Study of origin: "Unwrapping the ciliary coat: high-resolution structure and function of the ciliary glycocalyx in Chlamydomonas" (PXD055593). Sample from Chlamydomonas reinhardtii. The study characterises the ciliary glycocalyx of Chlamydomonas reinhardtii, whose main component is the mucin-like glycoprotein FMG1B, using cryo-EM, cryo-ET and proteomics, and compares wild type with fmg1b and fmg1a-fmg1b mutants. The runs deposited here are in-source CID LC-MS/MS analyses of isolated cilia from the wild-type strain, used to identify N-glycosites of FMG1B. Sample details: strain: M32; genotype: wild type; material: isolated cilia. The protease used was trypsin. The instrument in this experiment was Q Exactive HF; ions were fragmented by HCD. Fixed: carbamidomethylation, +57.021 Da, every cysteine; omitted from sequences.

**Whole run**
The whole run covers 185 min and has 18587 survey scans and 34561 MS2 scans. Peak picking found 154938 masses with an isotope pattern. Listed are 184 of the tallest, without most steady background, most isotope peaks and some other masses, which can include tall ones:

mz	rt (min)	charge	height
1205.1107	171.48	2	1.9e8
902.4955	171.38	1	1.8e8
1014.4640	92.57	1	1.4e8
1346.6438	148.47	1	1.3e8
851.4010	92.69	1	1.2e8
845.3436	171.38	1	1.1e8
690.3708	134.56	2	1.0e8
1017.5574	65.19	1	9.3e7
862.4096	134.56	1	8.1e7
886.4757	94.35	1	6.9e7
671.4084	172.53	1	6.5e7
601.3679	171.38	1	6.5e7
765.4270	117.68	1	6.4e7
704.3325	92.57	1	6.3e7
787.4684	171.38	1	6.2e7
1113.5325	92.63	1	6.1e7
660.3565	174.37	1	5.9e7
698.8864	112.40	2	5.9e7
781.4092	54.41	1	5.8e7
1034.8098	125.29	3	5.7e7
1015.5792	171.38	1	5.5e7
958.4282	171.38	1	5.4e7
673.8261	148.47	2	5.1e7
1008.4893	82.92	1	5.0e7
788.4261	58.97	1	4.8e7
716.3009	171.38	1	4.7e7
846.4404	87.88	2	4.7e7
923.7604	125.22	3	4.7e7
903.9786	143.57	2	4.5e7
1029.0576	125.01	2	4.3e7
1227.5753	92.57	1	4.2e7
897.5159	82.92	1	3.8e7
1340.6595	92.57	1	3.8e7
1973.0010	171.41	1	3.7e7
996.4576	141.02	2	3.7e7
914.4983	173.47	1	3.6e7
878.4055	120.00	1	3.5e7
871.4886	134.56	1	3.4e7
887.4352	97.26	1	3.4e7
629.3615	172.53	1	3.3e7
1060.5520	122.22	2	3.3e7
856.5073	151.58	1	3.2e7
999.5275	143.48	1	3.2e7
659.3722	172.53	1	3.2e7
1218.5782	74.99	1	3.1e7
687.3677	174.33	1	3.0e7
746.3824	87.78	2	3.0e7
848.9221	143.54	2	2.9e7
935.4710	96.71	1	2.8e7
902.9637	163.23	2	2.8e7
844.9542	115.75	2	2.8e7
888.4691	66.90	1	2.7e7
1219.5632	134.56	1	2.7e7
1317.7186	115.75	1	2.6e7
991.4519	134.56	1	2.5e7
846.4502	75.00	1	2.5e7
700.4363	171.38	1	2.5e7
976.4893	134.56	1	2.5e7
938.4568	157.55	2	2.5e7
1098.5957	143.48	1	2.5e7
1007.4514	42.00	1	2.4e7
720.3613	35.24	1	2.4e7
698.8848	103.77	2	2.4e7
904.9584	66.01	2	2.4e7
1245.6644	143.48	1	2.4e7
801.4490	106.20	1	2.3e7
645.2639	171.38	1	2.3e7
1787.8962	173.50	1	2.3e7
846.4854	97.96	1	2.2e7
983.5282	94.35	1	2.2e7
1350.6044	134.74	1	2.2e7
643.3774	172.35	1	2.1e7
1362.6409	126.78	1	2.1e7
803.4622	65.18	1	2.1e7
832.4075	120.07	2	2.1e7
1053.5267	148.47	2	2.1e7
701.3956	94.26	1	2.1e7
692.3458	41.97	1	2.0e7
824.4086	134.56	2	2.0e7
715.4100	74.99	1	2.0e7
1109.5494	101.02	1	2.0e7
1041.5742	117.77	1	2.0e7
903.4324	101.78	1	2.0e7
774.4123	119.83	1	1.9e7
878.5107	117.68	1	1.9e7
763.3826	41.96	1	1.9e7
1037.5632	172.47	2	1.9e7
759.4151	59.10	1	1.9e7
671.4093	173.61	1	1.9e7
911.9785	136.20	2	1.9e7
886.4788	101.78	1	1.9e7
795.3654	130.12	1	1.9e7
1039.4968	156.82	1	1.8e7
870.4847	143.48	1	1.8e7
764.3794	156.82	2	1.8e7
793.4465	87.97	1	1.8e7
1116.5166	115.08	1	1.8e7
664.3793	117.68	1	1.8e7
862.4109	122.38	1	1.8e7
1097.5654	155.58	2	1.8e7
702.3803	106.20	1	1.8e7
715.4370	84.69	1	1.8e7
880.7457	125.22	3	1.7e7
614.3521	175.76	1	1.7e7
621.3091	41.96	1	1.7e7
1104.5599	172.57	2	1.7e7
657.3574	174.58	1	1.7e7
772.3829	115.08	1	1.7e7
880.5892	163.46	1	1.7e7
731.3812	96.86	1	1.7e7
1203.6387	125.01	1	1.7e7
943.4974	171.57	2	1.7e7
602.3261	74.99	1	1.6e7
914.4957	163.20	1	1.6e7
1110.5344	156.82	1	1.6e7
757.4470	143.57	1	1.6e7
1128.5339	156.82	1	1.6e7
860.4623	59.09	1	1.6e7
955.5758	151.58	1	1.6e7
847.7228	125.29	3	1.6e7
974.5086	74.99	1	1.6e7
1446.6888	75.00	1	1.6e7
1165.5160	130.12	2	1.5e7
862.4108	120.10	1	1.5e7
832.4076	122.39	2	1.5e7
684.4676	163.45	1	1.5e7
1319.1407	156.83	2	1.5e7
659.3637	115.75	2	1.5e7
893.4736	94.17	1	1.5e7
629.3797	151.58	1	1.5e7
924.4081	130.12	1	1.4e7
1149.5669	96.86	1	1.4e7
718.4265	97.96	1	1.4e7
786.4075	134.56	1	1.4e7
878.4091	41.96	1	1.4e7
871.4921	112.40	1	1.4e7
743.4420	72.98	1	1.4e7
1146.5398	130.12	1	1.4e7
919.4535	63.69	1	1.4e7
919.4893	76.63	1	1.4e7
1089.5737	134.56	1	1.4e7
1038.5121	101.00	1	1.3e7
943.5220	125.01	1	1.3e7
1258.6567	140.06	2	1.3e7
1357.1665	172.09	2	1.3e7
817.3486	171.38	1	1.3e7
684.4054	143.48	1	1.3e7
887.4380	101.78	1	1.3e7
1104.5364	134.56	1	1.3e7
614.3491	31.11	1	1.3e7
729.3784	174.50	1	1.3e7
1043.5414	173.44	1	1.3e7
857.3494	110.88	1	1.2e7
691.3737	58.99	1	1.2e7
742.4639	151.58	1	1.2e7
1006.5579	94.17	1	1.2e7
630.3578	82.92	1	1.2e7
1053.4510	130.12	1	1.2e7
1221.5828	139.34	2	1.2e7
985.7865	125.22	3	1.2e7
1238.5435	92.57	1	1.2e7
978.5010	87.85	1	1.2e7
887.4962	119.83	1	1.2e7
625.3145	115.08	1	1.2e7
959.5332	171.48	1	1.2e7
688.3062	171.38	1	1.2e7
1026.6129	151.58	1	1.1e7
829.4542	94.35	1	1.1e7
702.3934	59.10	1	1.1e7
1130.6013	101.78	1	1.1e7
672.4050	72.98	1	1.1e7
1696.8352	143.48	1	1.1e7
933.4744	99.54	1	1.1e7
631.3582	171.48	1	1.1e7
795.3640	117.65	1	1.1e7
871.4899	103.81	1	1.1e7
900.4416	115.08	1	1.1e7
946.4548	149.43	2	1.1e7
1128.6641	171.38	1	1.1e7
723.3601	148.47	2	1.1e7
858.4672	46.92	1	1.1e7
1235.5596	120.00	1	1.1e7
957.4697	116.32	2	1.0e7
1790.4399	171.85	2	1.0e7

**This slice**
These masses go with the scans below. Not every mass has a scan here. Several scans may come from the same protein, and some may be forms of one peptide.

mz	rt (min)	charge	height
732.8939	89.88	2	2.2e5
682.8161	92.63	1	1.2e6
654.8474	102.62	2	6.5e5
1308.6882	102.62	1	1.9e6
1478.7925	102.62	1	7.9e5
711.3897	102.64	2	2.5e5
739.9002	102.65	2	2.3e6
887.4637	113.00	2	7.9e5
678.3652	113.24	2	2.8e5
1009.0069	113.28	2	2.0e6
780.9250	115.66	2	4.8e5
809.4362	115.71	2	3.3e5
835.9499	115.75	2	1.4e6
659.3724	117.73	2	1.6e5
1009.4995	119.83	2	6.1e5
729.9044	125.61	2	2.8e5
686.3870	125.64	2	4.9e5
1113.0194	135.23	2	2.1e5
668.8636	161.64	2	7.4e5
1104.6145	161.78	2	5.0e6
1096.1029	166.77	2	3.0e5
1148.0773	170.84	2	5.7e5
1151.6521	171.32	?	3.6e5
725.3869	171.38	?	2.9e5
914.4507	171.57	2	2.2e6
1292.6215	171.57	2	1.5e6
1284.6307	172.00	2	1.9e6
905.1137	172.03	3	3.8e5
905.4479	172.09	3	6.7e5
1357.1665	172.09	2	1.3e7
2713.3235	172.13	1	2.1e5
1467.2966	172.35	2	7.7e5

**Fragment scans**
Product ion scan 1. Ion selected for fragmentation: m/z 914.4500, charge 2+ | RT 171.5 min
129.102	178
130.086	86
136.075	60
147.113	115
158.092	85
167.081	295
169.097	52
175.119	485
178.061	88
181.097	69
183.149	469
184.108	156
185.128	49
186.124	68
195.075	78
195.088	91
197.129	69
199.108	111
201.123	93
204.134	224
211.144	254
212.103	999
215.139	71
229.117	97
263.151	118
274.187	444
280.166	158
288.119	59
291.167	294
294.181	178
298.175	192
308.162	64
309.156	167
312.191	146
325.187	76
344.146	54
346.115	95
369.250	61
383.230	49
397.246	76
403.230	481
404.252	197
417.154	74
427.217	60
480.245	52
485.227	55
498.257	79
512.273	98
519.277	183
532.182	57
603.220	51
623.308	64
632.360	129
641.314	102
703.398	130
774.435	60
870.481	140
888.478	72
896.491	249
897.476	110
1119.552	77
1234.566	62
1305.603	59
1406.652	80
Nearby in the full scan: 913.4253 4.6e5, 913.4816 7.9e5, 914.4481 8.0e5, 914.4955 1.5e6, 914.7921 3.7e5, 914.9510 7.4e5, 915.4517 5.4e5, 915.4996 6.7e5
Proposed peptide: PNPLTADACNAALDLSGK (almost certain)
Labelled peaks: {"y1-H2O": 129.102, "y1-NH3": 130.086, "y1": 147.113, "a2": 184.108, "y2-H2O": 186.124, "b2-NH3": 195.075, "y2": 204.134, "b2": 212.103, "internal-TAD": 288.119, "y3": 291.167, "internal-PLT-H2O": 294.181, "b3": 309.156, "internal-PLT": 312.191, "internal-NPL": 325.187, "internal-PLTA": 383.230, "y4": 404.252, "internal-ACNA": 417.154, "internal-PLTAD": 498.257, "y5": 519.277, "y6": 632.360, "y7": 703.398, "y8": 774.435, "y9": 888.478, "y11": 1119.552, "y12": 1234.566, "y13": 1305.603, "y14": 1406.652}

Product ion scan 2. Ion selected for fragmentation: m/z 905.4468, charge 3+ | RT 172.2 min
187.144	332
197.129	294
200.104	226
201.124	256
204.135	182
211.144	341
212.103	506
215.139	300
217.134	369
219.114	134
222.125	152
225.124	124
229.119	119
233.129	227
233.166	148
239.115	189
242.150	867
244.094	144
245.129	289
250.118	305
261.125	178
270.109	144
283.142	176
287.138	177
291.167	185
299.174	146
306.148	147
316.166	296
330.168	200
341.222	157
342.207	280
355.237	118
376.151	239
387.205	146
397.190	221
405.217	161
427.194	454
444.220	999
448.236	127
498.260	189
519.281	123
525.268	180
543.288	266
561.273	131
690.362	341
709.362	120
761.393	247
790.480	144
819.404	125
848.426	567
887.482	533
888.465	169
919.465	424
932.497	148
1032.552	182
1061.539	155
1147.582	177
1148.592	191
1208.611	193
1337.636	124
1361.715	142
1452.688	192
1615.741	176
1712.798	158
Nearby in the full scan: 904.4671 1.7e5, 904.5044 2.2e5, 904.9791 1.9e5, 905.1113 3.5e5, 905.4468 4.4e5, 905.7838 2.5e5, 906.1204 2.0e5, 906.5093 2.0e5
Proposed peptide: SSPFAACTASGTTLTLDLASAFVPGDR at M+1 (highly likely)
Labelled peaks: {"internal-PGD": 270.109, "internal-SAF": 306.148, "internal-PFA": 316.166, "internal-TLD": 330.168, "internal-PFAA": 387.205, "internal-SAFV": 405.217, "y4-NH3": 427.194, "y4": 444.220, "y5-H2O": 525.268, "y5": 543.288, "b6": 561.273, "y6": 690.362, "y7": 761.393, "y8": 848.426, "y9": 919.465, "y10": 1032.552, "y11": 1147.582, "y11 isotope": 1148.592, "y13": 1361.715}

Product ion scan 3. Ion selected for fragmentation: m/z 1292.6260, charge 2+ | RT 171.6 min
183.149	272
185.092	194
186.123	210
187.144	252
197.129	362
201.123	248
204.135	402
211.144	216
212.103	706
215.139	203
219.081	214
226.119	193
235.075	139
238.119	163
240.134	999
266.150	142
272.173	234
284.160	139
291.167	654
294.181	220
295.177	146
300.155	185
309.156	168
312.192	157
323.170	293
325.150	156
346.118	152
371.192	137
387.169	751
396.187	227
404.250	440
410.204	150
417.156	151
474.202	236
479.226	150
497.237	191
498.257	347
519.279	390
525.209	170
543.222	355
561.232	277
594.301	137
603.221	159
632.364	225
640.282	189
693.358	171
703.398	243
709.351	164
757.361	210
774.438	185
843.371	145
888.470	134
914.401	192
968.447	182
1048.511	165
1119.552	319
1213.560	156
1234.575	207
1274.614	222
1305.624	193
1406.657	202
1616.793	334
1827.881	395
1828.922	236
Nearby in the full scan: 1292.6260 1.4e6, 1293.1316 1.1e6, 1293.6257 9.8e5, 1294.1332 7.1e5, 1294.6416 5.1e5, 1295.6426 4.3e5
Relative to scan 1, this peptide measures about 756.35 Da heavier. The two peak together, so the shorter may have broken off the longer in the ion source. Shared peaks include scan 1's y6, y7, y8, y9, y11, y12, y13 and y14. Shifted by that mass: that scan's b2 to 968.447 (b10 here).
Proposed peptide: PAAM(+15.99)SSPVPNPLTADACNAALDLSGK (almost certain)
Labelled peaks: {"internal-PL-CO": 183.149, "internal-SP": 185.092, "y2-H2O": 186.123, "internal-LT-CO": 187.144, "internal-PV": 197.129, "internal-LS": 201.123, "y2": 204.135, "internal-PL": 211.144, "internal-PN": 212.103, "internal-LT": 215.139, "internal-AM(+15.99)": 219.081, "internal-M(+15.99)S": 235.075, "b3": 240.134, "internal-SPV-H2O": 266.150, "internal-SPV": 284.160, "y3": 291.167, "internal-PVP": 294.181, "internal-ALD": 300.155, "internal-PNP": 309.156, "internal-PLT": 312.192, "b4-CH4SO": 323.170, "internal-ACN": 346.118, "internal-SSPV": 371.192, "b4": 387.169, "y4": 404.250, "b5-CH4SO": 410.204, "internal-ACNA": 417.156, "b5": 474.202, "b6-CH4SO": 497.237, "internal-PLTAD": 498.257, "y5": 519.279, "b6-H2O": 543.222, "b6": 561.232, "y6": 632.364, "b7-H2O": 640.282, "b8-CH4SO": 693.358, "y7": 703.398, "b8": 757.361, "y8": 774.438, "y9": 888.470, "b10": 968.447, "y10": 1048.511, "y11": 1119.552, "y12": 1234.575, "y13": 1305.624, "y14": 1406.657, "y16": 1616.793, "y18": 1827.881}

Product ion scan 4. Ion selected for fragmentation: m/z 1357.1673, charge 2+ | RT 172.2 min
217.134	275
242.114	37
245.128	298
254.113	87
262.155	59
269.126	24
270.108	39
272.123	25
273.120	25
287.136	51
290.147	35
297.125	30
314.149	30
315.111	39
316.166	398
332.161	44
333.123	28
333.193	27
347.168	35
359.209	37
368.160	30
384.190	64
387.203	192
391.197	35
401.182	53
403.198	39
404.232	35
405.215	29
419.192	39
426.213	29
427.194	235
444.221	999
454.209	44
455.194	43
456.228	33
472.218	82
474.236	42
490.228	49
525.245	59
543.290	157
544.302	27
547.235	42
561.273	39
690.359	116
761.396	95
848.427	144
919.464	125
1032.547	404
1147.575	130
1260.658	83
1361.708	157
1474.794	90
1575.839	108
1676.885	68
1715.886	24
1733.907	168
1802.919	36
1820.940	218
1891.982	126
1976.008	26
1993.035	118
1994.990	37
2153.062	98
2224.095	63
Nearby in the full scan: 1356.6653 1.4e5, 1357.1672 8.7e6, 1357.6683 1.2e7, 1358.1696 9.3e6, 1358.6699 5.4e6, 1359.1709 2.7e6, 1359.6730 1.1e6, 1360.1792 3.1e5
Proposed peptide: SSPFAACTASGTTLTLDLASAFVPGDR (almost certain)
Labelled peaks: {"internal-PF-CO": 217.134, "internal-PF": 245.128, "b3-H2O": 254.113, "internal-PGD": 270.108, "b3": 272.123, "y2-NH3": 273.120, "y2": 290.147, "internal-SPF-H2O": 314.149, "internal-ACT-H2O": 315.111, "internal-PFA": 316.166, "internal-SPF": 332.161, "internal-ACT": 333.123, "y3": 347.168, "internal-PFAA": 387.203, "a4": 391.197, "b4-H2O": 401.182, "internal-SPFA": 403.198, "internal-SAFV": 405.215, "b4": 419.192, "y4-H2O": 426.213, "y4-NH3": 427.194, "y4": 444.221, "b5-H2O": 472.218, "b5": 490.228, "y5": 543.290, "internal-PFAAC": 547.235, "b6": 561.273, "y6": 690.359, "y7": 761.396, "y8": 848.427, "y9": 919.464, "y10": 1032.547, "y11": 1147.575, "y12": 1260.658, "y13": 1361.708, "y14": 1474.794, "y15": 1575.839, "y16": 1676.885, "y17-H2O": 1715.886, "y17": 1733.907, "y18-H2O": 1802.919, "y18": 1820.940, "y19": 1891.982, "y20-NH3": 1976.008, "y20": 1993.035, "y21": 2153.062, "y22": 2224.095}

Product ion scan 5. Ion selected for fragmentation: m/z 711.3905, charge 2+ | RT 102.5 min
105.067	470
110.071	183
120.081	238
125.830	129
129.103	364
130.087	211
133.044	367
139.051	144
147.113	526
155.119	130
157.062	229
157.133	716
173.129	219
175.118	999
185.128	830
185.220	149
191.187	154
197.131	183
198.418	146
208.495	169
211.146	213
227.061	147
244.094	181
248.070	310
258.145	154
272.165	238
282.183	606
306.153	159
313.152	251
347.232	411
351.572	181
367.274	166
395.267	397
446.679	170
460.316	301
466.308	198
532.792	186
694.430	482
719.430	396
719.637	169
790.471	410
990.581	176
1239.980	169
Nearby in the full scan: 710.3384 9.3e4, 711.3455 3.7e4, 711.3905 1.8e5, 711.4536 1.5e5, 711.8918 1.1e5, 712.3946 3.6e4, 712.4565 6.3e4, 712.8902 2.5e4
Proposed peptide: LASCSLAGTTLTVK (almost certain)
Labelled peaks: {"y1-H2O": 129.103, "y1-NH3": 130.087, "Imm-C(cam)": 133.044, "y1": 147.113, "a2": 157.133, "b2": 185.128, "b3": 272.165, "y3": 347.232, "y4": 460.316, "y7": 719.430, "y8": 790.471, "y10": 990.581}

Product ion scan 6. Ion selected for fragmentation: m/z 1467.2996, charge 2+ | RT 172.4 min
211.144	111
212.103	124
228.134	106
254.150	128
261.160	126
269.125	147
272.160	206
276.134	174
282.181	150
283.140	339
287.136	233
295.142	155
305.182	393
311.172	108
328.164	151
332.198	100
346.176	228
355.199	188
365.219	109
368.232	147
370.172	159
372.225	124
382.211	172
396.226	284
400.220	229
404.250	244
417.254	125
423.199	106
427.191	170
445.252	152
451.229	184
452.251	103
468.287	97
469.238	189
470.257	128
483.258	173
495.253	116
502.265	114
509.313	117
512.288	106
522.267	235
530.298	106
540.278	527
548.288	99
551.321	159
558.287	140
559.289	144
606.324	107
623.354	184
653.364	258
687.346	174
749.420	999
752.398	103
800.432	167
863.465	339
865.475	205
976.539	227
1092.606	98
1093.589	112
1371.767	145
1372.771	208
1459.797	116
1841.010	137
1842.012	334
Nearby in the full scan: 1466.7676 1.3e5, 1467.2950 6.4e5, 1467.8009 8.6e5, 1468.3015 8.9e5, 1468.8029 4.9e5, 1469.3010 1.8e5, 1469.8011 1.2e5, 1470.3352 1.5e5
Proposed peptide: LGTGASALFFQPLATSPANILNPTFVSAK (highly likely)
Labelled peaks: {"internal-PL": 211.144, "internal-NP": 212.103, "internal-NI": 228.134, "b3-H2O": 254.150, "internal-LF": 261.160, "b3": 272.160, "internal-FQ": 276.134, "internal-PLA": 282.181, "internal-PAN": 283.140, "internal-GTGA": 287.136, "internal-FF": 295.142, "y3": 305.182, "b4-H2O": 311.172, "internal-PTF-H2O": 328.164, "internal-ALF": 332.198, "internal-PTF": 346.176, "internal-SPAN": 370.172, "a5": 372.225, "b5-H2O": 382.211, "internal-PANI": 396.226, "b5": 400.220, "y4": 404.250, "b6-H2O": 469.238, "b7-H2O": 540.278, "y5": 551.321, "b7": 558.287, "internal-PANILN": 623.354, "b8-H2O": 653.364, "y7": 749.420, "b9-H2O": 800.432, "y8": 863.465, "y9": 976.539, "y13": 1371.767, "y13 isotope": 1372.771, "y18": 1841.010}

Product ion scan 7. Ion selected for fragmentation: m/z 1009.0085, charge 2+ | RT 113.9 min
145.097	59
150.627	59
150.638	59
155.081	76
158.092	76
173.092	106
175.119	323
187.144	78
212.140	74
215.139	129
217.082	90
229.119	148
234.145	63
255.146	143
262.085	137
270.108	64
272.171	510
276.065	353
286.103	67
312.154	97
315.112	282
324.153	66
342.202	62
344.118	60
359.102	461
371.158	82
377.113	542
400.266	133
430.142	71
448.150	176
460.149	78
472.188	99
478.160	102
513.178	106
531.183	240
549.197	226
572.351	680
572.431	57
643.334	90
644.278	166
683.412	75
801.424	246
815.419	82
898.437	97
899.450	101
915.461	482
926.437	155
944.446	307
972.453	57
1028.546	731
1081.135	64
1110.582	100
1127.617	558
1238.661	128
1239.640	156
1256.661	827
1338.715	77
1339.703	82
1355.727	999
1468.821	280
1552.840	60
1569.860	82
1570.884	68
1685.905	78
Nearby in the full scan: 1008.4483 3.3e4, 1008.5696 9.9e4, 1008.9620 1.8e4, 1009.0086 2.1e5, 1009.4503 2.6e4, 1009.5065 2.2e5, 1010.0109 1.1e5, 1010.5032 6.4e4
Proposed peptide: ATCDTIVEVLNGGDATKPR (almost certain)
Labelled peaks: {"a2": 145.097, "b2-H2O": 155.081, "y1-NH3": 158.092, "b2": 173.092, "y1": 175.119, "internal-TI-CO": 187.144, "internal-TI": 215.139, "internal-DT": 217.082, "internal-VE": 229.119, "y2-NH3": 255.146, "internal-TC": 262.085, "y2": 272.171, "internal-CD": 276.065, "b3-H2O": 315.112, "internal-IVE": 342.202, "internal-NGGD": 344.118, "internal-TCD-H2O": 359.102, "internal-TCD": 377.113, "y3": 400.266, "b4-H2O": 430.142, "b4": 448.150, "internal-TCDT": 478.160, "b5-H2O": 531.183, "b5": 549.197, "y5": 572.351, "y8": 801.424, "y9-NH3": 898.437, "y9": 915.461, "y10": 1028.546, "y11-NH3": 1110.582, "y11": 1127.617, "y12-NH3": 1239.640, "y12": 1256.661, "y13": 1355.727, "y14": 1468.821, "y15-NH3": 1552.840, "y15": 1569.860}

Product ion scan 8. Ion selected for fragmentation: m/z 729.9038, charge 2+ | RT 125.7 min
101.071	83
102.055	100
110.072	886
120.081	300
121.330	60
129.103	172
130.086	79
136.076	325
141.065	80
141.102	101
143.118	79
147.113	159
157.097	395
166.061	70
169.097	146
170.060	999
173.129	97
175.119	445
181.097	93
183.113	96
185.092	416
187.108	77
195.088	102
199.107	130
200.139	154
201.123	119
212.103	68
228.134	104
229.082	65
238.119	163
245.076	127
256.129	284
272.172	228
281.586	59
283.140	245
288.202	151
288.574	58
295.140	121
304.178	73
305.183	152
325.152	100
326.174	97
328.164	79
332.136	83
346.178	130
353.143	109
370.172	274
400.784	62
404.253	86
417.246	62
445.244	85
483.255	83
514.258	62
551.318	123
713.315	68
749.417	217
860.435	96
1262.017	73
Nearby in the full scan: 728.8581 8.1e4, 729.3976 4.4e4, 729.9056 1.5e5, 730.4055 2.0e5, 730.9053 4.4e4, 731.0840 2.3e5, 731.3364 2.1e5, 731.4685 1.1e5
Relative to scan 6, this peptide measures about 1474.79 Da lighter. Shared peaks include that scan's y3, y4, y5 and y7.
Proposed peptide: SPANILNPTFVSAK (almost certain)
Labelled peaks: {"Imm-F": 120.081, "y1-H2O": 129.103, "y1-NH3": 130.086, "y1": 147.113, "a2": 157.097, "b2": 185.092, "y2-H2O": 200.139, "y2-NH3": 201.123, "a3": 228.134, "b3-H2O": 238.119, "b3": 256.129, "internal-PAN": 283.140, "y3": 305.183, "internal-PTF-H2O": 328.164, "internal-PTF": 346.178, "b4-NH3": 353.143, "b4": 370.172, "y4": 404.253, "internal-PTFV": 445.244, "b5": 483.255, "y5": 551.318, "y7": 749.417}

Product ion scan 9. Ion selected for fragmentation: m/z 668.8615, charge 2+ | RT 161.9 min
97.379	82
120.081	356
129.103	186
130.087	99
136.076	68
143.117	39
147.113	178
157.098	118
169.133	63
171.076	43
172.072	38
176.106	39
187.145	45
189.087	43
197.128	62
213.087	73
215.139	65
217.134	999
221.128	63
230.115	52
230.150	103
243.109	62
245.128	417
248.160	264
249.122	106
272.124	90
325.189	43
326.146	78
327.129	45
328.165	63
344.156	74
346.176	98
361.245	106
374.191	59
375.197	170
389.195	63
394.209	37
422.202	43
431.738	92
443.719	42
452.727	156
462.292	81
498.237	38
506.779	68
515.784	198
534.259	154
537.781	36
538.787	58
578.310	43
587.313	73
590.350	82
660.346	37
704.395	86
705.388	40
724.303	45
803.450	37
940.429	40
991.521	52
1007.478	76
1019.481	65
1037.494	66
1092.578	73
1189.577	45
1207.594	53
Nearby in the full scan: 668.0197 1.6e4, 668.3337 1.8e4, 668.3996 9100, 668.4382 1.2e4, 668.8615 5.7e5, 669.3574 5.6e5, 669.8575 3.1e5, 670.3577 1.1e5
Proposed peptide: PFTSTVNGATLTK (almost certain)
Labelled peaks: {"Imm-F": 120.081, "y1-H2O": 129.103, "y1-NH3": 130.087, "y1": 147.113, "internal-TS-H2O": 171.076, "internal-NG": 172.072, "internal-TL-CO": 187.145, "internal-TS": 189.087, "internal-TL-H2O": 197.128, "internal-TL": 215.139, "a2": 217.134, "internal-FT-CO": 221.128, "internal-GAT": 230.115, "y2-H2O": 230.150, "internal-NGA": 243.109, "b2": 245.128, "y2": 248.160, "internal-FT": 249.122, "b3-H2O": 328.165, "internal-NGAT": 344.156, "b3": 346.176, "y3": 361.245, "y4": 462.292, "b5": 534.259, "y6": 590.350, "p-NH3 2+": 660.346, "y7": 704.395}

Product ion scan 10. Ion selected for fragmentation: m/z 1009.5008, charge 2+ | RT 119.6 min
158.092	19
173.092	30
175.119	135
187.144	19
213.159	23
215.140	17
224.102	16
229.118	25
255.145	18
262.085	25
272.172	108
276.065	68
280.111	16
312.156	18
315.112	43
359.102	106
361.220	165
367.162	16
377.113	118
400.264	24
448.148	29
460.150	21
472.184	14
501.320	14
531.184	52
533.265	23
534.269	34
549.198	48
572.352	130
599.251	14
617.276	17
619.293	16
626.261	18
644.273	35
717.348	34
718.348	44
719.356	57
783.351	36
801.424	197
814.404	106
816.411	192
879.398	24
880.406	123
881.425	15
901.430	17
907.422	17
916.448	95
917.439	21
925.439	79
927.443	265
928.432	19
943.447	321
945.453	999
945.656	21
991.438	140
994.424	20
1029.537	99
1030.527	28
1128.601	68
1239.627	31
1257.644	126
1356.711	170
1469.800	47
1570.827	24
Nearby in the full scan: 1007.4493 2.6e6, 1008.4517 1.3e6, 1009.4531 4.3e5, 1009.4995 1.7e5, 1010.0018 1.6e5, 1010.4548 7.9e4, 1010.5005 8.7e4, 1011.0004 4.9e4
Relative to scan 7, this peptide measures about 0.98 Da heavier. The peaks in common include scan 7's b2, b4, b5, y1, y2, y3, y5 and y8. Moved by the same mass: that scan's y9 to 916.448, y10 to 1029.537, y11 to 1128.601, y12 to 1257.644, y13 to 1356.711.
Proposed peptide: ATCDTIVEVLN(+0.98)GGDATKPR (almost certain)
Labelled peaks: {"y1-NH3": 158.092, "b2": 173.092, "y1": 175.119, "y2-NH3": 255.145, "y2": 272.172, "b3-H2O": 315.112, "internal-TCD-H2O": 359.102, "internal-TCD": 377.113, "y3": 400.264, "b4": 448.148, "y4": 501.320, "b5-H2O": 531.184, "b5": 549.198, "y5": 572.352, "b6-H2O": 644.273, "y8": 801.424, "y9": 916.448, "y10": 1029.537, "y11": 1128.601, "y12-H2O": 1239.627, "y12": 1257.644, "y13": 1356.711, "y14": 1469.800}

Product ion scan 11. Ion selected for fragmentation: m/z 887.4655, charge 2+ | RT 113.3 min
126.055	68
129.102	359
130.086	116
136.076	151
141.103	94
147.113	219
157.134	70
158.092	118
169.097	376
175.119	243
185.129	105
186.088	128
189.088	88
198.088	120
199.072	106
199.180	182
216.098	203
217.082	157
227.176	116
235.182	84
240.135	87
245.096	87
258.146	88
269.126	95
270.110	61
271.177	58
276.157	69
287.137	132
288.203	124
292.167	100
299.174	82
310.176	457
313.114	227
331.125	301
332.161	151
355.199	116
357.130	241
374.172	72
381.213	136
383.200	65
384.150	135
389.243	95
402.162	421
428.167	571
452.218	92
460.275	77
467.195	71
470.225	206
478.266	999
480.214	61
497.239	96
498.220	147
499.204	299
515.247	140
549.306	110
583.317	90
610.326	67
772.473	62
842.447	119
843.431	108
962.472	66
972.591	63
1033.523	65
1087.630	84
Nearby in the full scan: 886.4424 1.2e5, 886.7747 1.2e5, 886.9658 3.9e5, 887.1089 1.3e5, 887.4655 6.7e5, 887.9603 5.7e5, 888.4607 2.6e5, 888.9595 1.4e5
Proposed peptide: DTNALLLAGSAN(-17.03)TAPAYK (more likely than not)
Labelled peaks: {"y1-H2O": 129.102, "y1-NH3": 130.086, "Imm-Y": 136.076, "internal-AP-CO": 141.103, "y1": 147.113, "internal-AL-CO": 157.134, "internal-NA-CO": 158.092, "internal-AP": 169.097, "internal-AL": 185.129, "internal-NA": 186.088, "a2": 189.088, "internal-TN-H2O": 198.088, "b2-H2O": 199.072, "internal-LL-CO": 199.180, "internal-TN": 216.098, "b2": 217.082, "internal-LL": 227.176, "internal-APA": 240.135, "internal-TNA-H2O": 269.126, "internal-AN(-17.03)T": 270.110, "internal-TNA": 287.137, "y2-H2O": 292.167, "internal-NAL": 299.174, "y2": 310.176, "b3-H2O": 313.114, "b3": 331.125, "internal-PAY": 332.161, "y3": 381.213, "b4-H2O": 384.150, "b4": 402.162, "y4": 478.266, "b5-H2O": 497.239, "b5-NH3": 498.220, "b5": 515.247, "y5": 549.306, "b6-H2O": 610.326}

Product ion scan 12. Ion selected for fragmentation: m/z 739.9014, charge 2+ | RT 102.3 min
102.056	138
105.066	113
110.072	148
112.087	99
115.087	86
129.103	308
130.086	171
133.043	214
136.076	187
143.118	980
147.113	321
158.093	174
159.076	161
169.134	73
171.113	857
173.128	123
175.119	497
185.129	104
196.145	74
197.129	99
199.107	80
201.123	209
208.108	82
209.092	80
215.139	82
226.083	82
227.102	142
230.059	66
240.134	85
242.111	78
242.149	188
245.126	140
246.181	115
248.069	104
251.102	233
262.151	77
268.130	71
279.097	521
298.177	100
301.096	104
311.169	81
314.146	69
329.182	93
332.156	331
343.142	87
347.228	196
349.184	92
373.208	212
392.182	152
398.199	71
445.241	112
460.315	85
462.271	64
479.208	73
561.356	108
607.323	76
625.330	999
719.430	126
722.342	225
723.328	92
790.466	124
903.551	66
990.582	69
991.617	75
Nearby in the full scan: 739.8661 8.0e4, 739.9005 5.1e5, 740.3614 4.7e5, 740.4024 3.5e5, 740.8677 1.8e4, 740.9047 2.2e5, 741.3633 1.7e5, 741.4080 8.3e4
Against scan 5, this peptide measures about 57.02 Da heavier. The two peak together, so the shorter may have broken off the longer in the ion source. Shared peaks include that scan's y1, y3, y4, y7, y8 and y10. Shifted by that mass: scan 5's b2 to 242.149 (b3 here), b3 to 329.182 (b4 here).
Proposed peptide: GLASCSLAGTTLTVK (almost certain)
Labelled peaks: {"y1-H2O": 129.103, "y1-NH3": 130.086, "Imm-C(cam)": 133.043, "a2": 143.118, "y1": 147.113, "b2": 171.113, "b3": 242.149, "y2": 246.181, "b4-H2O": 311.169, "b4": 329.182, "y3": 347.228, "internal-GTTL": 373.208, "y4": 460.315, "y5": 561.356, "y7": 719.430, "y8": 790.466, "y9": 903.551, "y10": 990.582}

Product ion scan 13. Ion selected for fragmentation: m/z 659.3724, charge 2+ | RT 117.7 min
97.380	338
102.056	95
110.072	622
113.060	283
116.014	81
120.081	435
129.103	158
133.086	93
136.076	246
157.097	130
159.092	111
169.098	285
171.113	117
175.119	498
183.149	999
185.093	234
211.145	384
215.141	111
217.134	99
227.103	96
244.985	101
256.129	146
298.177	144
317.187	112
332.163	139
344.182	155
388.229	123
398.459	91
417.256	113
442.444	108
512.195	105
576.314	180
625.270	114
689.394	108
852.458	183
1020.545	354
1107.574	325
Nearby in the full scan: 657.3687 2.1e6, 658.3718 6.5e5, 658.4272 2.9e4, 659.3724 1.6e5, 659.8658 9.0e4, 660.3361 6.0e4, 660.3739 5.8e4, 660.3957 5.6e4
Proposed peptide: PISPAYLTSAAAR (highly likely)
Labelled peaks: {"Imm-Y": 136.076, "internal-SP-CO": 157.097, "internal-PA": 169.098, "y1": 175.119, "a2": 183.149, "internal-SP": 185.093, "b2": 211.145, "internal-LT": 215.141, "internal-SPA": 256.129, "b3": 298.177, "y3": 317.187, "internal-PAY": 332.163, "y4": 388.229, "y6": 576.314, "y7": 689.394, "y8": 852.458, "y10": 1020.545, "y11": 1107.574}

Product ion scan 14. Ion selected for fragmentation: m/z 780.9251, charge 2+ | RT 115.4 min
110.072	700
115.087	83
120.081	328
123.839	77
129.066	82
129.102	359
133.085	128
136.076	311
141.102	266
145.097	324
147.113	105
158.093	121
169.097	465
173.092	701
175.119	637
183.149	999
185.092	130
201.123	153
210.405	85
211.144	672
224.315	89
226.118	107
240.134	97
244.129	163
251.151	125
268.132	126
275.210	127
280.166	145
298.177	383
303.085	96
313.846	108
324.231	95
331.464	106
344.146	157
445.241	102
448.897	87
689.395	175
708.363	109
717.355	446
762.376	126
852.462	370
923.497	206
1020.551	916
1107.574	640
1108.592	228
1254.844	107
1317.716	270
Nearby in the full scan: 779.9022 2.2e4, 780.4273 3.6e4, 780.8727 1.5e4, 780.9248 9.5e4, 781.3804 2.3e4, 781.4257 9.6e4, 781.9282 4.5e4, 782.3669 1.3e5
Compared with scan 13, this peptide measures about 243.11 Da heavier. Recurring here: that scan's y1, y7, y8, y10 and y11.
Proposed peptide: TAAPISPAYLTSAAAR (almost certain)
Labelled peaks: {"Imm-Y": 136.076, "a2": 145.097, "y1-NH3": 158.093, "b2": 173.092, "y1": 175.119, "b3-H2O": 226.118, "internal-AAP": 240.134, "b3": 244.129, "internal-PIS-H2O": 280.166, "internal-PIS": 298.177, "y7": 689.395, "y8": 852.462, "y9": 923.497, "y10": 1020.551, "y11": 1107.574, "y13": 1317.716}

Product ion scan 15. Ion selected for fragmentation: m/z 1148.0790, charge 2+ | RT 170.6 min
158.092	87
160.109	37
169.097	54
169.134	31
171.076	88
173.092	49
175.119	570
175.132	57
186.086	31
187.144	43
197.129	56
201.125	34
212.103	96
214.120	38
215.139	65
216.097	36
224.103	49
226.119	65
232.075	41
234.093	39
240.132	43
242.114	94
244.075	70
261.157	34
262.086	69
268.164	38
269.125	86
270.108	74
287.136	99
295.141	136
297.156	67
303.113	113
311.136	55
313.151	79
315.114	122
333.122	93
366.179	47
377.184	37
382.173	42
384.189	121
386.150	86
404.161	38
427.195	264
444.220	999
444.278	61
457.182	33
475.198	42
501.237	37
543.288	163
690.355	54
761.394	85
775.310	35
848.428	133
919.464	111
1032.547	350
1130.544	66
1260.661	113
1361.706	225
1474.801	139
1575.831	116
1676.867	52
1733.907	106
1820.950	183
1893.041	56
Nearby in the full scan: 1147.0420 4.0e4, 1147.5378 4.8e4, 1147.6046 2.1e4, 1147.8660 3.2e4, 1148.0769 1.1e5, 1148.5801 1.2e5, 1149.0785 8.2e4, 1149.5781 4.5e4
Compared with scan 4, the neutral mass is about 418.18 Da lighter. Shared peaks include scan 4's y10, y12, y13, y14, y15, y16, y17 and y18.
Proposed peptide: AACTASGTTLTLDLASAFVPGDR (almost certain)
Labelled peaks: {"y1-NH3": 158.092, "internal-VP-CO": 169.134, "internal-TA": 173.092, "y1": 175.119, "internal-TL-CO": 187.144, "internal-VP": 197.129, "internal-TL": 215.139, "internal-ASG": 216.097, "internal-AC": 232.075, "internal-CT-H2O": 244.075, "internal-CT": 262.086, "internal-PGD": 270.108, "b3": 303.113, "internal-ACT-H2O": 315.114, "internal-ACT": 333.122, "internal-ASAF": 377.184, "b4-H2O": 386.150, "b4": 404.161, "y4-NH3": 427.195, "y4": 444.220, "b5-H2O": 457.182, "b5": 475.198, "y5": 543.288, "y6": 690.355, "y7": 761.394, "y8": 848.428, "y9": 919.464, "y10": 1032.547, "b12-H2O": 1130.544, "y12": 1260.661, "y13": 1361.706, "y14": 1474.801, "y15": 1575.831, "y16": 1676.867, "y17": 1733.907, "y18": 1820.950}

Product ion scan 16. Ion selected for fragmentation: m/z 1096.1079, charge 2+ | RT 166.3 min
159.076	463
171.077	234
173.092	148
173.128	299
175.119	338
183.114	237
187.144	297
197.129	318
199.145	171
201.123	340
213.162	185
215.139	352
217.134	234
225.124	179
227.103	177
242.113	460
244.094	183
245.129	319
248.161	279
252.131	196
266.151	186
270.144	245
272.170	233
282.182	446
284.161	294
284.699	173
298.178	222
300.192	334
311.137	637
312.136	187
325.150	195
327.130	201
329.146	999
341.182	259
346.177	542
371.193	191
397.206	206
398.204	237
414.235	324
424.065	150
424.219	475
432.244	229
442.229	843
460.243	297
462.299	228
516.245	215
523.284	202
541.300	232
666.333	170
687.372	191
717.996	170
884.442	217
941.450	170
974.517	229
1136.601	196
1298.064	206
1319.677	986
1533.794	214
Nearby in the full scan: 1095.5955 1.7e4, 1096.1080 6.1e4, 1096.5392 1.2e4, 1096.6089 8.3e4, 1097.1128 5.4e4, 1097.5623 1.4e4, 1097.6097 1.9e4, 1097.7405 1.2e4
Proposed peptide: SATSIVVTLPFTSTVN(-17.03)GATLTK (less likely)
Labelled peaks: {"b2": 159.076, "b3-H2O": 242.113, "y2": 248.161, "internal-SIV-H2O": 282.182, "internal-SIV": 300.192, "internal-VN(-17.03)GA": 325.150, "internal-N(-17.03)GAT": 327.130, "b4-H2O": 329.146, "internal-PFT": 346.177, "a5": 432.244, "b5-H2O": 442.229, "b5": 460.243, "y4": 462.299, "b6-H2O": 541.300, "y7": 687.372, "y10": 974.517, "y13": 1319.677, "y15": 1533.794}

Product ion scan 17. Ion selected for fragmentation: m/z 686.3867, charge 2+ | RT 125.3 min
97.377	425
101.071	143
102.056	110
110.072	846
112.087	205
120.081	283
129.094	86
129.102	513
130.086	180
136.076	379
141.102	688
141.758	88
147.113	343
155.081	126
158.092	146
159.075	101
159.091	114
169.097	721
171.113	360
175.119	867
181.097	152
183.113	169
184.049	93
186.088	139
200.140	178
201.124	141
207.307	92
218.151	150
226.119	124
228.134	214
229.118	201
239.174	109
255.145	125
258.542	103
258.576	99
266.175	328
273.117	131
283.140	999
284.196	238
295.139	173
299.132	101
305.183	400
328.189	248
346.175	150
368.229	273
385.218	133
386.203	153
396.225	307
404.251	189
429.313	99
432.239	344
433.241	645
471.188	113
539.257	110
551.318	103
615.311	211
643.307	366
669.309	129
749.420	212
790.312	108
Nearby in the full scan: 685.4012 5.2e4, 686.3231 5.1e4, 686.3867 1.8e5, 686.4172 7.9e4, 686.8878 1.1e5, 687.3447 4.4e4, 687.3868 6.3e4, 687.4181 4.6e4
Relative to scan 8, the neutral mass is about 87.03 Da lighter. The peaks in common include scan 8's y1, y3, y4, y5 and y7. Moved by the same mass: that scan's b3 to 169.097 (b2 here), b4 to 283.140 (b3 here), b5 to 396.225 (b4 here).
Proposed peptide: PANILNPTFVSAK (almost certain)
Labelled peaks: {"Imm-F": 120.081, "y1-H2O": 129.102, "y1-NH3": 130.086, "a2": 141.102, "y1": 147.113, "b2": 169.097, "y2-H2O": 200.140, "y2-NH3": 201.124, "y2": 218.151, "a3": 255.145, "b3": 283.140, "y3": 305.183, "internal-PTF": 346.175, "a4": 368.229, "b4": 396.225, "y4": 404.251, "y8 2+": 432.239, "y5": 551.318, "y7": 749.420}

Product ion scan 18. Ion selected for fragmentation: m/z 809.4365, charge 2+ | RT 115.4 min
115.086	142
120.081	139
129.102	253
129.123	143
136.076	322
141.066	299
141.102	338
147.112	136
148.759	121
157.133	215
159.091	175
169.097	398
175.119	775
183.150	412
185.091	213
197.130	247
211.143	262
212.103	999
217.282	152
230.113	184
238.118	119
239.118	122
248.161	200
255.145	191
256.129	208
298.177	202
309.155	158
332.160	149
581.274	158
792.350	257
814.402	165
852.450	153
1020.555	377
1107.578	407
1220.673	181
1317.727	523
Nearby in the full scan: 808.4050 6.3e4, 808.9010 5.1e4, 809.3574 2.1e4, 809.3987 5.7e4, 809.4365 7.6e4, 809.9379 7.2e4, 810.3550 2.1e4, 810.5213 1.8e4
Relative to scan 14, the neutral mass is about 57.02 Da heavier. The peaks in common include scan 14's y1, y8, y10, y11 and y13. Moved by the same mass: scan 14's b2 to 230.113 (b3 here).
Proposed peptide: GTAAPISPAYLTSAAAR (highly likely)
Labelled peaks: {"Imm-Y": 136.076, "b2-H2O": 141.066, "internal-AP-CO": 141.102, "internal-AP": 169.097, "y1": 175.119, "internal-PI-CO": 183.150, "internal-SP": 185.091, "internal-PI": 211.143, "b3-H2O": 212.103, "b3": 230.113, "internal-SPA-H2O": 238.118, "internal-SPA": 256.129, "internal-PIS": 298.177, "internal-PAY": 332.160, "y8": 852.450, "y10": 1020.555, "y11": 1107.578, "y12": 1220.673, "y13": 1317.727}

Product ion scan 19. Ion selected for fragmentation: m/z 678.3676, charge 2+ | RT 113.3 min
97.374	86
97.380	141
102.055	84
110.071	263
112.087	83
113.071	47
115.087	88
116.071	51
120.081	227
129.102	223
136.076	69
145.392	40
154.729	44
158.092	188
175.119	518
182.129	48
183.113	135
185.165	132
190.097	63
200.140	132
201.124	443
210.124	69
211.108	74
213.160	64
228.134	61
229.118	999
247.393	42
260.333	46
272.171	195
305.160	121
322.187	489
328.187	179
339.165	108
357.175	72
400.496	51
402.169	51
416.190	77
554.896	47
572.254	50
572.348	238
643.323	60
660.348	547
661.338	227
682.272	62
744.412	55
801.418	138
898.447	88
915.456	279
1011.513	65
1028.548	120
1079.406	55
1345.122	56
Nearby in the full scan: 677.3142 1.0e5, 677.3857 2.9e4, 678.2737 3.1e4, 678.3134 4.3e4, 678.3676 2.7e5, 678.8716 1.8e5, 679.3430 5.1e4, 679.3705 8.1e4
Against scan 7, the neutral mass is about 661.28 Da lighter. The peaks in common include that scan's y1, y2, y5, y8, y9 and y10.
Proposed peptide: VEVLNGGDATKPR (almost certain)
Labelled peaks: {"Imm-E": 102.055, "Imm-R-NH3": 112.087, "y1-NH3": 158.092, "y1": 175.119, "internal-VL-CO": 185.165, "internal-LN-CO": 200.140, "a2": 201.124, "b2-H2O": 211.108, "internal-VL": 213.160, "internal-LN": 228.134, "b2": 229.118, "y2": 272.171, "b3": 328.187, "y5": 572.348, "y8": 801.418, "y9": 915.456, "y10-NH3": 1011.513, "y10": 1028.548}

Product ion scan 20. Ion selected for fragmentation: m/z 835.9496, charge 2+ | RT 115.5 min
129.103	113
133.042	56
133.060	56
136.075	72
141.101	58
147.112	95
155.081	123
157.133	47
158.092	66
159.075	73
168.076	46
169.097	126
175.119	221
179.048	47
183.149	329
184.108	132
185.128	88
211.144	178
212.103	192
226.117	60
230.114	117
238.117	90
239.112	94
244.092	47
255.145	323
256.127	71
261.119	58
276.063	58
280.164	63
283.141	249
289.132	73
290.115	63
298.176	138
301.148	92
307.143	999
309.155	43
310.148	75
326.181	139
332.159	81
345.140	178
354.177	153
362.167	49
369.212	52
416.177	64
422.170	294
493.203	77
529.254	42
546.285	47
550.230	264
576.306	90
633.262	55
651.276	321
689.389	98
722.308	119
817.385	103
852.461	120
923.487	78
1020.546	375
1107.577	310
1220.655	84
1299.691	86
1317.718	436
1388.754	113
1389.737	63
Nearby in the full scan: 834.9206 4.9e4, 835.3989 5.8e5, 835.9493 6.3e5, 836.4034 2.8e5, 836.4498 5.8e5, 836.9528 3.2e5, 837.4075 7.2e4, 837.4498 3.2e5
Proposed peptide: AGT(-18.01)AAPISPAYLTSAAAR (about even)
Labelled peaks: {"Imm-Y": 136.075, "y1-NH3": 158.092, "y1": 175.119, "a3": 184.108, "b3": 212.103, "internal-T(-18.01)AA": 226.117, "internal-SAA": 230.114, "internal-SPA-H2O": 238.117, "a4": 255.145, "internal-SPA": 256.127, "internal-PIS-H2O": 280.164, "b4": 283.141, "internal-PIS": 298.176, "internal-SAAA": 301.148, "a5": 326.181, "internal-PAY": 332.159, "b5": 354.177, "internal-APIS": 369.212, "y6": 576.306, "y7": 689.389, "y8": 852.461, "y9": 923.487, "y10": 1020.546, "y11": 1107.577, "y12": 1220.655, "y13-H2O": 1299.691, "y13": 1317.718, "y14": 1388.754}

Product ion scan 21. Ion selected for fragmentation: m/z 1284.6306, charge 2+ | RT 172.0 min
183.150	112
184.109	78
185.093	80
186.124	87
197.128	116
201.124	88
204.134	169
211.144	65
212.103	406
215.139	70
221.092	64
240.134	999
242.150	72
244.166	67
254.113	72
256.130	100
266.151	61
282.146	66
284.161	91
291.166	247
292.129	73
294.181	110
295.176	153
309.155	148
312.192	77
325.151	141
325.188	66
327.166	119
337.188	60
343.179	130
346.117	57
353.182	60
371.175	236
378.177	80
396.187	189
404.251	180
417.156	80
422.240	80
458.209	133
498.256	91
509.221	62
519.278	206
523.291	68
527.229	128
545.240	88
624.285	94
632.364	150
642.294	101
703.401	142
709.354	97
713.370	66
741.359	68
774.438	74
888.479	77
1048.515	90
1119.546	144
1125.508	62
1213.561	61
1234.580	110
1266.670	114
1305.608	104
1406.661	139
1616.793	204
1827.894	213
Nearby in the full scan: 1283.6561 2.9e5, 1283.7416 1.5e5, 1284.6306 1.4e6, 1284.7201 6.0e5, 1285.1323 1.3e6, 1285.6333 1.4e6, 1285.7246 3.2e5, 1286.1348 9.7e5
Compared with scan 3, this peptide measures about 15.99 Da lighter. Shared peaks include that scan's y9, y10, y11, y12, y13, y14, y16 and y18. Shifted by that mass: that scan's b4 to 371.175, b5 to 458.209, b6 to 545.240, b8 to 741.359.
Proposed peptide: PAAMSSPVPNPLTADACNAALDLSGK (almost certain)
Labelled peaks: {"internal-PL-CO": 183.150, "internal-PN-CO": 184.109, "internal-SP": 185.093, "y2-H2O": 186.124, "internal-PV": 197.128, "internal-LS": 201.124, "y2": 204.134, "internal-PL": 211.144, "internal-PN": 212.103, "internal-LT": 215.139, "b3": 240.134, "internal-SPV-H2O": 266.151, "internal-SPV": 284.161, "y3": 291.166, "internal-PVP": 294.181, "internal-PNP": 309.155, "internal-PLT": 312.192, "internal-NPL": 325.188, "a4": 343.179, "internal-ACN": 346.117, "b4": 371.175, "y4": 404.251, "internal-ACNA": 417.156, "internal-PNPL": 422.240, "b5": 458.209, "internal-PLTAD": 498.256, "y5": 519.278, "internal-PNPLT": 523.291, "b6-H2O": 527.229, "b6": 545.240, "b7-H2O": 624.285, "y6": 632.364, "b7": 642.294, "y7": 703.401, "a8": 713.370, "b8": 741.359, "y8": 774.438, "y9": 888.479, "y10": 1048.515, "y11": 1119.546, "y12": 1234.580, "y13": 1305.608, "y14": 1406.661, "y16": 1616.793, "y18": 1827.894}

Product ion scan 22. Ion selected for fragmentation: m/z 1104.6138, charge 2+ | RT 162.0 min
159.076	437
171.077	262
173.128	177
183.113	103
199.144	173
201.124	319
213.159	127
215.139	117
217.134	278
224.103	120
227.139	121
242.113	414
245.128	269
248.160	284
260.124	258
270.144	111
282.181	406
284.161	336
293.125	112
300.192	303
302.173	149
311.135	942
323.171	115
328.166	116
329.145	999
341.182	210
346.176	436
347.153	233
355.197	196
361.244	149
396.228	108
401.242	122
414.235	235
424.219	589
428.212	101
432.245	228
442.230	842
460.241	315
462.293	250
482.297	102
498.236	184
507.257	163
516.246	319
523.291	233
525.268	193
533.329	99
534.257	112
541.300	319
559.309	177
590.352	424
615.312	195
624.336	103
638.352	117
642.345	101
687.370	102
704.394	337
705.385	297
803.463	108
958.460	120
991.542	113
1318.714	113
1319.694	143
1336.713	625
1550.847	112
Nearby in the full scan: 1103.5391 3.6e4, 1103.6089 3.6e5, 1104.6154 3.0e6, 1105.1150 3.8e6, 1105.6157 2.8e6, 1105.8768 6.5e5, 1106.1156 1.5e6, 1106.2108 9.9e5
Against scan 9, this peptide measures about 871.50 Da heavier. Recurring here: scan 9's y2, y3, y4, y6 and y7.
Proposed peptide: SATSIVVTLPFTSTVNGATLTK (almost certain)
Labelled peaks: {"b2": 159.076, "internal-SI-CO": 173.128, "internal-SI-H2O": 183.113, "internal-VV": 199.144, "internal-SI": 201.124, "internal-IV": 213.159, "internal-TL": 215.139, "internal-PF-CO": 217.134, "b3-H2O": 242.113, "internal-PF": 245.128, "y2": 248.160, "b3": 260.124, "internal-SIV-H2O": 282.181, "internal-TSI-H2O": 284.161, "internal-SIV": 300.192, "internal-TSI": 302.173, "internal-PFT-H2O": 328.166, "b4-H2O": 329.145, "internal-PFT": 346.176, "b4": 347.153, "y3": 361.244, "internal-TSIV": 401.242, "a5": 432.245, "b5-H2O": 442.230, "b5": 460.241, "y4": 462.293, "y5": 533.329, "internal-PFTST": 534.257, "b6-H2O": 541.300, "b6": 559.309, "y6": 590.352, "y7-NH3": 687.370, "y7": 704.394, "y8": 803.463, "y10": 991.542, "y13-NH3": 1319.694, "y13": 1336.713, "y15": 1550.847}

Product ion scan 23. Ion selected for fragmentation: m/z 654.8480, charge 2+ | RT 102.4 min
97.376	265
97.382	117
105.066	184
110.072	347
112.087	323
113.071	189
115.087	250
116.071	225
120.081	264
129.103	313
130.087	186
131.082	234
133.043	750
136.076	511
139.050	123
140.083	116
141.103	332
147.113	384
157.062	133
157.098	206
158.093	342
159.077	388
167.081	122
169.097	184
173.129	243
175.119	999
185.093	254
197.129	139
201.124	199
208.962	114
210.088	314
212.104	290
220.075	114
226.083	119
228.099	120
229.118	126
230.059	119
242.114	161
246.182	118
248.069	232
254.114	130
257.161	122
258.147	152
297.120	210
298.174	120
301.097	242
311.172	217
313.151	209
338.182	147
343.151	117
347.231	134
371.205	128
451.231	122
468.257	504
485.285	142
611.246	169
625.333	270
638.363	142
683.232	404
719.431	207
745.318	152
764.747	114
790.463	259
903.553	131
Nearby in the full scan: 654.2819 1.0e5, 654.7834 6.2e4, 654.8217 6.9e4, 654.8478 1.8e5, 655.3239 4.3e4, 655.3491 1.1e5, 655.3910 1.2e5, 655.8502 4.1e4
Relative to scan 5, this peptide measures about 113.09 Da lighter. The two peak together, so the shorter may have broken off the longer in the ion source. The peaks in common include scan 5's y1, y3, y7 and y8. Moved by the same mass: scan 5's b3 to 159.077 (b2 here).
Proposed peptide: ASCSLAGTTLTVK (almost certain)
Labelled peaks: {"y1-H2O": 129.103, "y1-NH3": 130.087, "a2": 131.082, "Imm-C(cam)": 133.043, "y1": 147.113, "b2": 159.077, "y2": 246.182, "b3-H2O": 301.097, "y3": 347.231, "y7": 719.431, "y8": 790.463, "y9": 903.553}

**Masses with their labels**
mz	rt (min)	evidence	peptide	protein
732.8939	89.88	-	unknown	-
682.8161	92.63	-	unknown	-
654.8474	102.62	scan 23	ASCSLAGTTLTVK	Uncharacterized protein (A0A2K3DCH9)
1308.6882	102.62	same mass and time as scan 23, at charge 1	ASCSLAGTTLTVK	Uncharacterized protein (A0A2K3DCH9)
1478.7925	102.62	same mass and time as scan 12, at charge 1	GLASCSLAGTTLTVK	Uncharacterized protein (A0A2K3DCH9)
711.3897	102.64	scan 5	LASCSLAGTTLTVK	Uncharacterized protein (A0A2K3DCH9)
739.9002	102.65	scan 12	GLASCSLAGTTLTVK	Uncharacterized protein (A0A2K3DCH9)
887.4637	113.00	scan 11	DTNALLLAGSAN(-17.03)TAPAYK (uncertain)	Uncharacterized protein (A0A2K3DCH9), if the peptide is right
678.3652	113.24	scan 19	VEVLNGGDATKPR	Uncharacterized protein (A0A2K3DCH9)
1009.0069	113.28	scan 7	ATCDTIVEVLNGGDATKPR	Uncharacterized protein (A0A2K3DCH9)
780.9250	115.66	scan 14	TAAPISPAYLTSAAAR	Uncharacterized protein (A0A2K3DCH9)
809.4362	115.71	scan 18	GTAAPISPAYLTSAAAR	Uncharacterized protein (A0A2K3DCH9)
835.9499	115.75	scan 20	AGT(-18.01)AAPISPAYLTSAAAR (only a guess)	Uncharacterized protein (A0A2K3DCH9), if the peptide is right
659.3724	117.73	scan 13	PISPAYLTSAAAR	Uncharacterized protein (A0A2K3DCH9)
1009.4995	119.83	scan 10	ATCDTIVEVLN(+0.98)GGDATKPR	Uncharacterized protein (A0A2K3DCH9)
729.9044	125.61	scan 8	SPANILNPTFVSAK	Uncharacterized protein (A0A2K3DCH9)
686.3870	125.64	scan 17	PANILNPTFVSAK	Uncharacterized protein (A0A2K3DCH9)
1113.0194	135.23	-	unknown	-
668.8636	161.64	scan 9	PFTSTVNGATLTK	Uncharacterized protein (A0A2K3DCH9)
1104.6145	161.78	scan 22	SATSIVVTLPFTSTVNGATLTK	Uncharacterized protein (A0A2K3DCH9)
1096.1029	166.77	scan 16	SATSIVVTLPFTSTVN(-17.03)GATLTK (only a guess)	Uncharacterized protein (A0A2K3DCH9), if the peptide is right
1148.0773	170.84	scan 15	AACTASGTTLTLDLASAFVPGDR	Uncharacterized protein (A0A2K3DCH9)
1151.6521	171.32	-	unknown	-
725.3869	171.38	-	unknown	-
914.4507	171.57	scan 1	PNPLTADACNAALDLSGK	Uncharacterized protein (A0A2K3DCH9)
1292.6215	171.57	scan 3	PAAM(+15.99)SSPVPNPLTADACNAALDLSGK	Uncharacterized protein (A0A2K3DCH9)
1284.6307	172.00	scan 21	PAAMSSPVPNPLTADACNAALDLSGK	Uncharacterized protein (A0A2K3DCH9)
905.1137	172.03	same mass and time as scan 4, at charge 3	SSPFAACTASGTTLTLDLASAFVPGDR	Uncharacterized protein (A0A2K3DCH9)
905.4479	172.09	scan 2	SSPFAACTASGTTLTLDLASAFVPGDR at M+1	Uncharacterized protein (A0A2K3DCH9)
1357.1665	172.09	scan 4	SSPFAACTASGTTLTLDLASAFVPGDR	Uncharacterized protein (A0A2K3DCH9)
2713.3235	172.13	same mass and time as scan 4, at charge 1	SSPFAACTASGTTLTLDLASAFVPGDR	Uncharacterized protein (A0A2K3DCH9)
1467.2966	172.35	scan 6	LGTGASALFFQPLATSPANILNPTFVSAK	Uncharacterized protein (A0A2K3DCH9)

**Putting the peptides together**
- Scans 1, 2, 3, 4, 5, 6, 7, 8, 9, 10, 12, 13, 14, 15, 17, 18, 19, 21, 22 and 23: 17 peptides of Uncharacterized protein (CHLRE_09g392867v5, A0A2K3DCH9). These scans cover residues 944-996, 1008-1036, 1195-1209 and 1356-1413 of its 4389 residues. Scans 11, 16 and 20 may belong here too.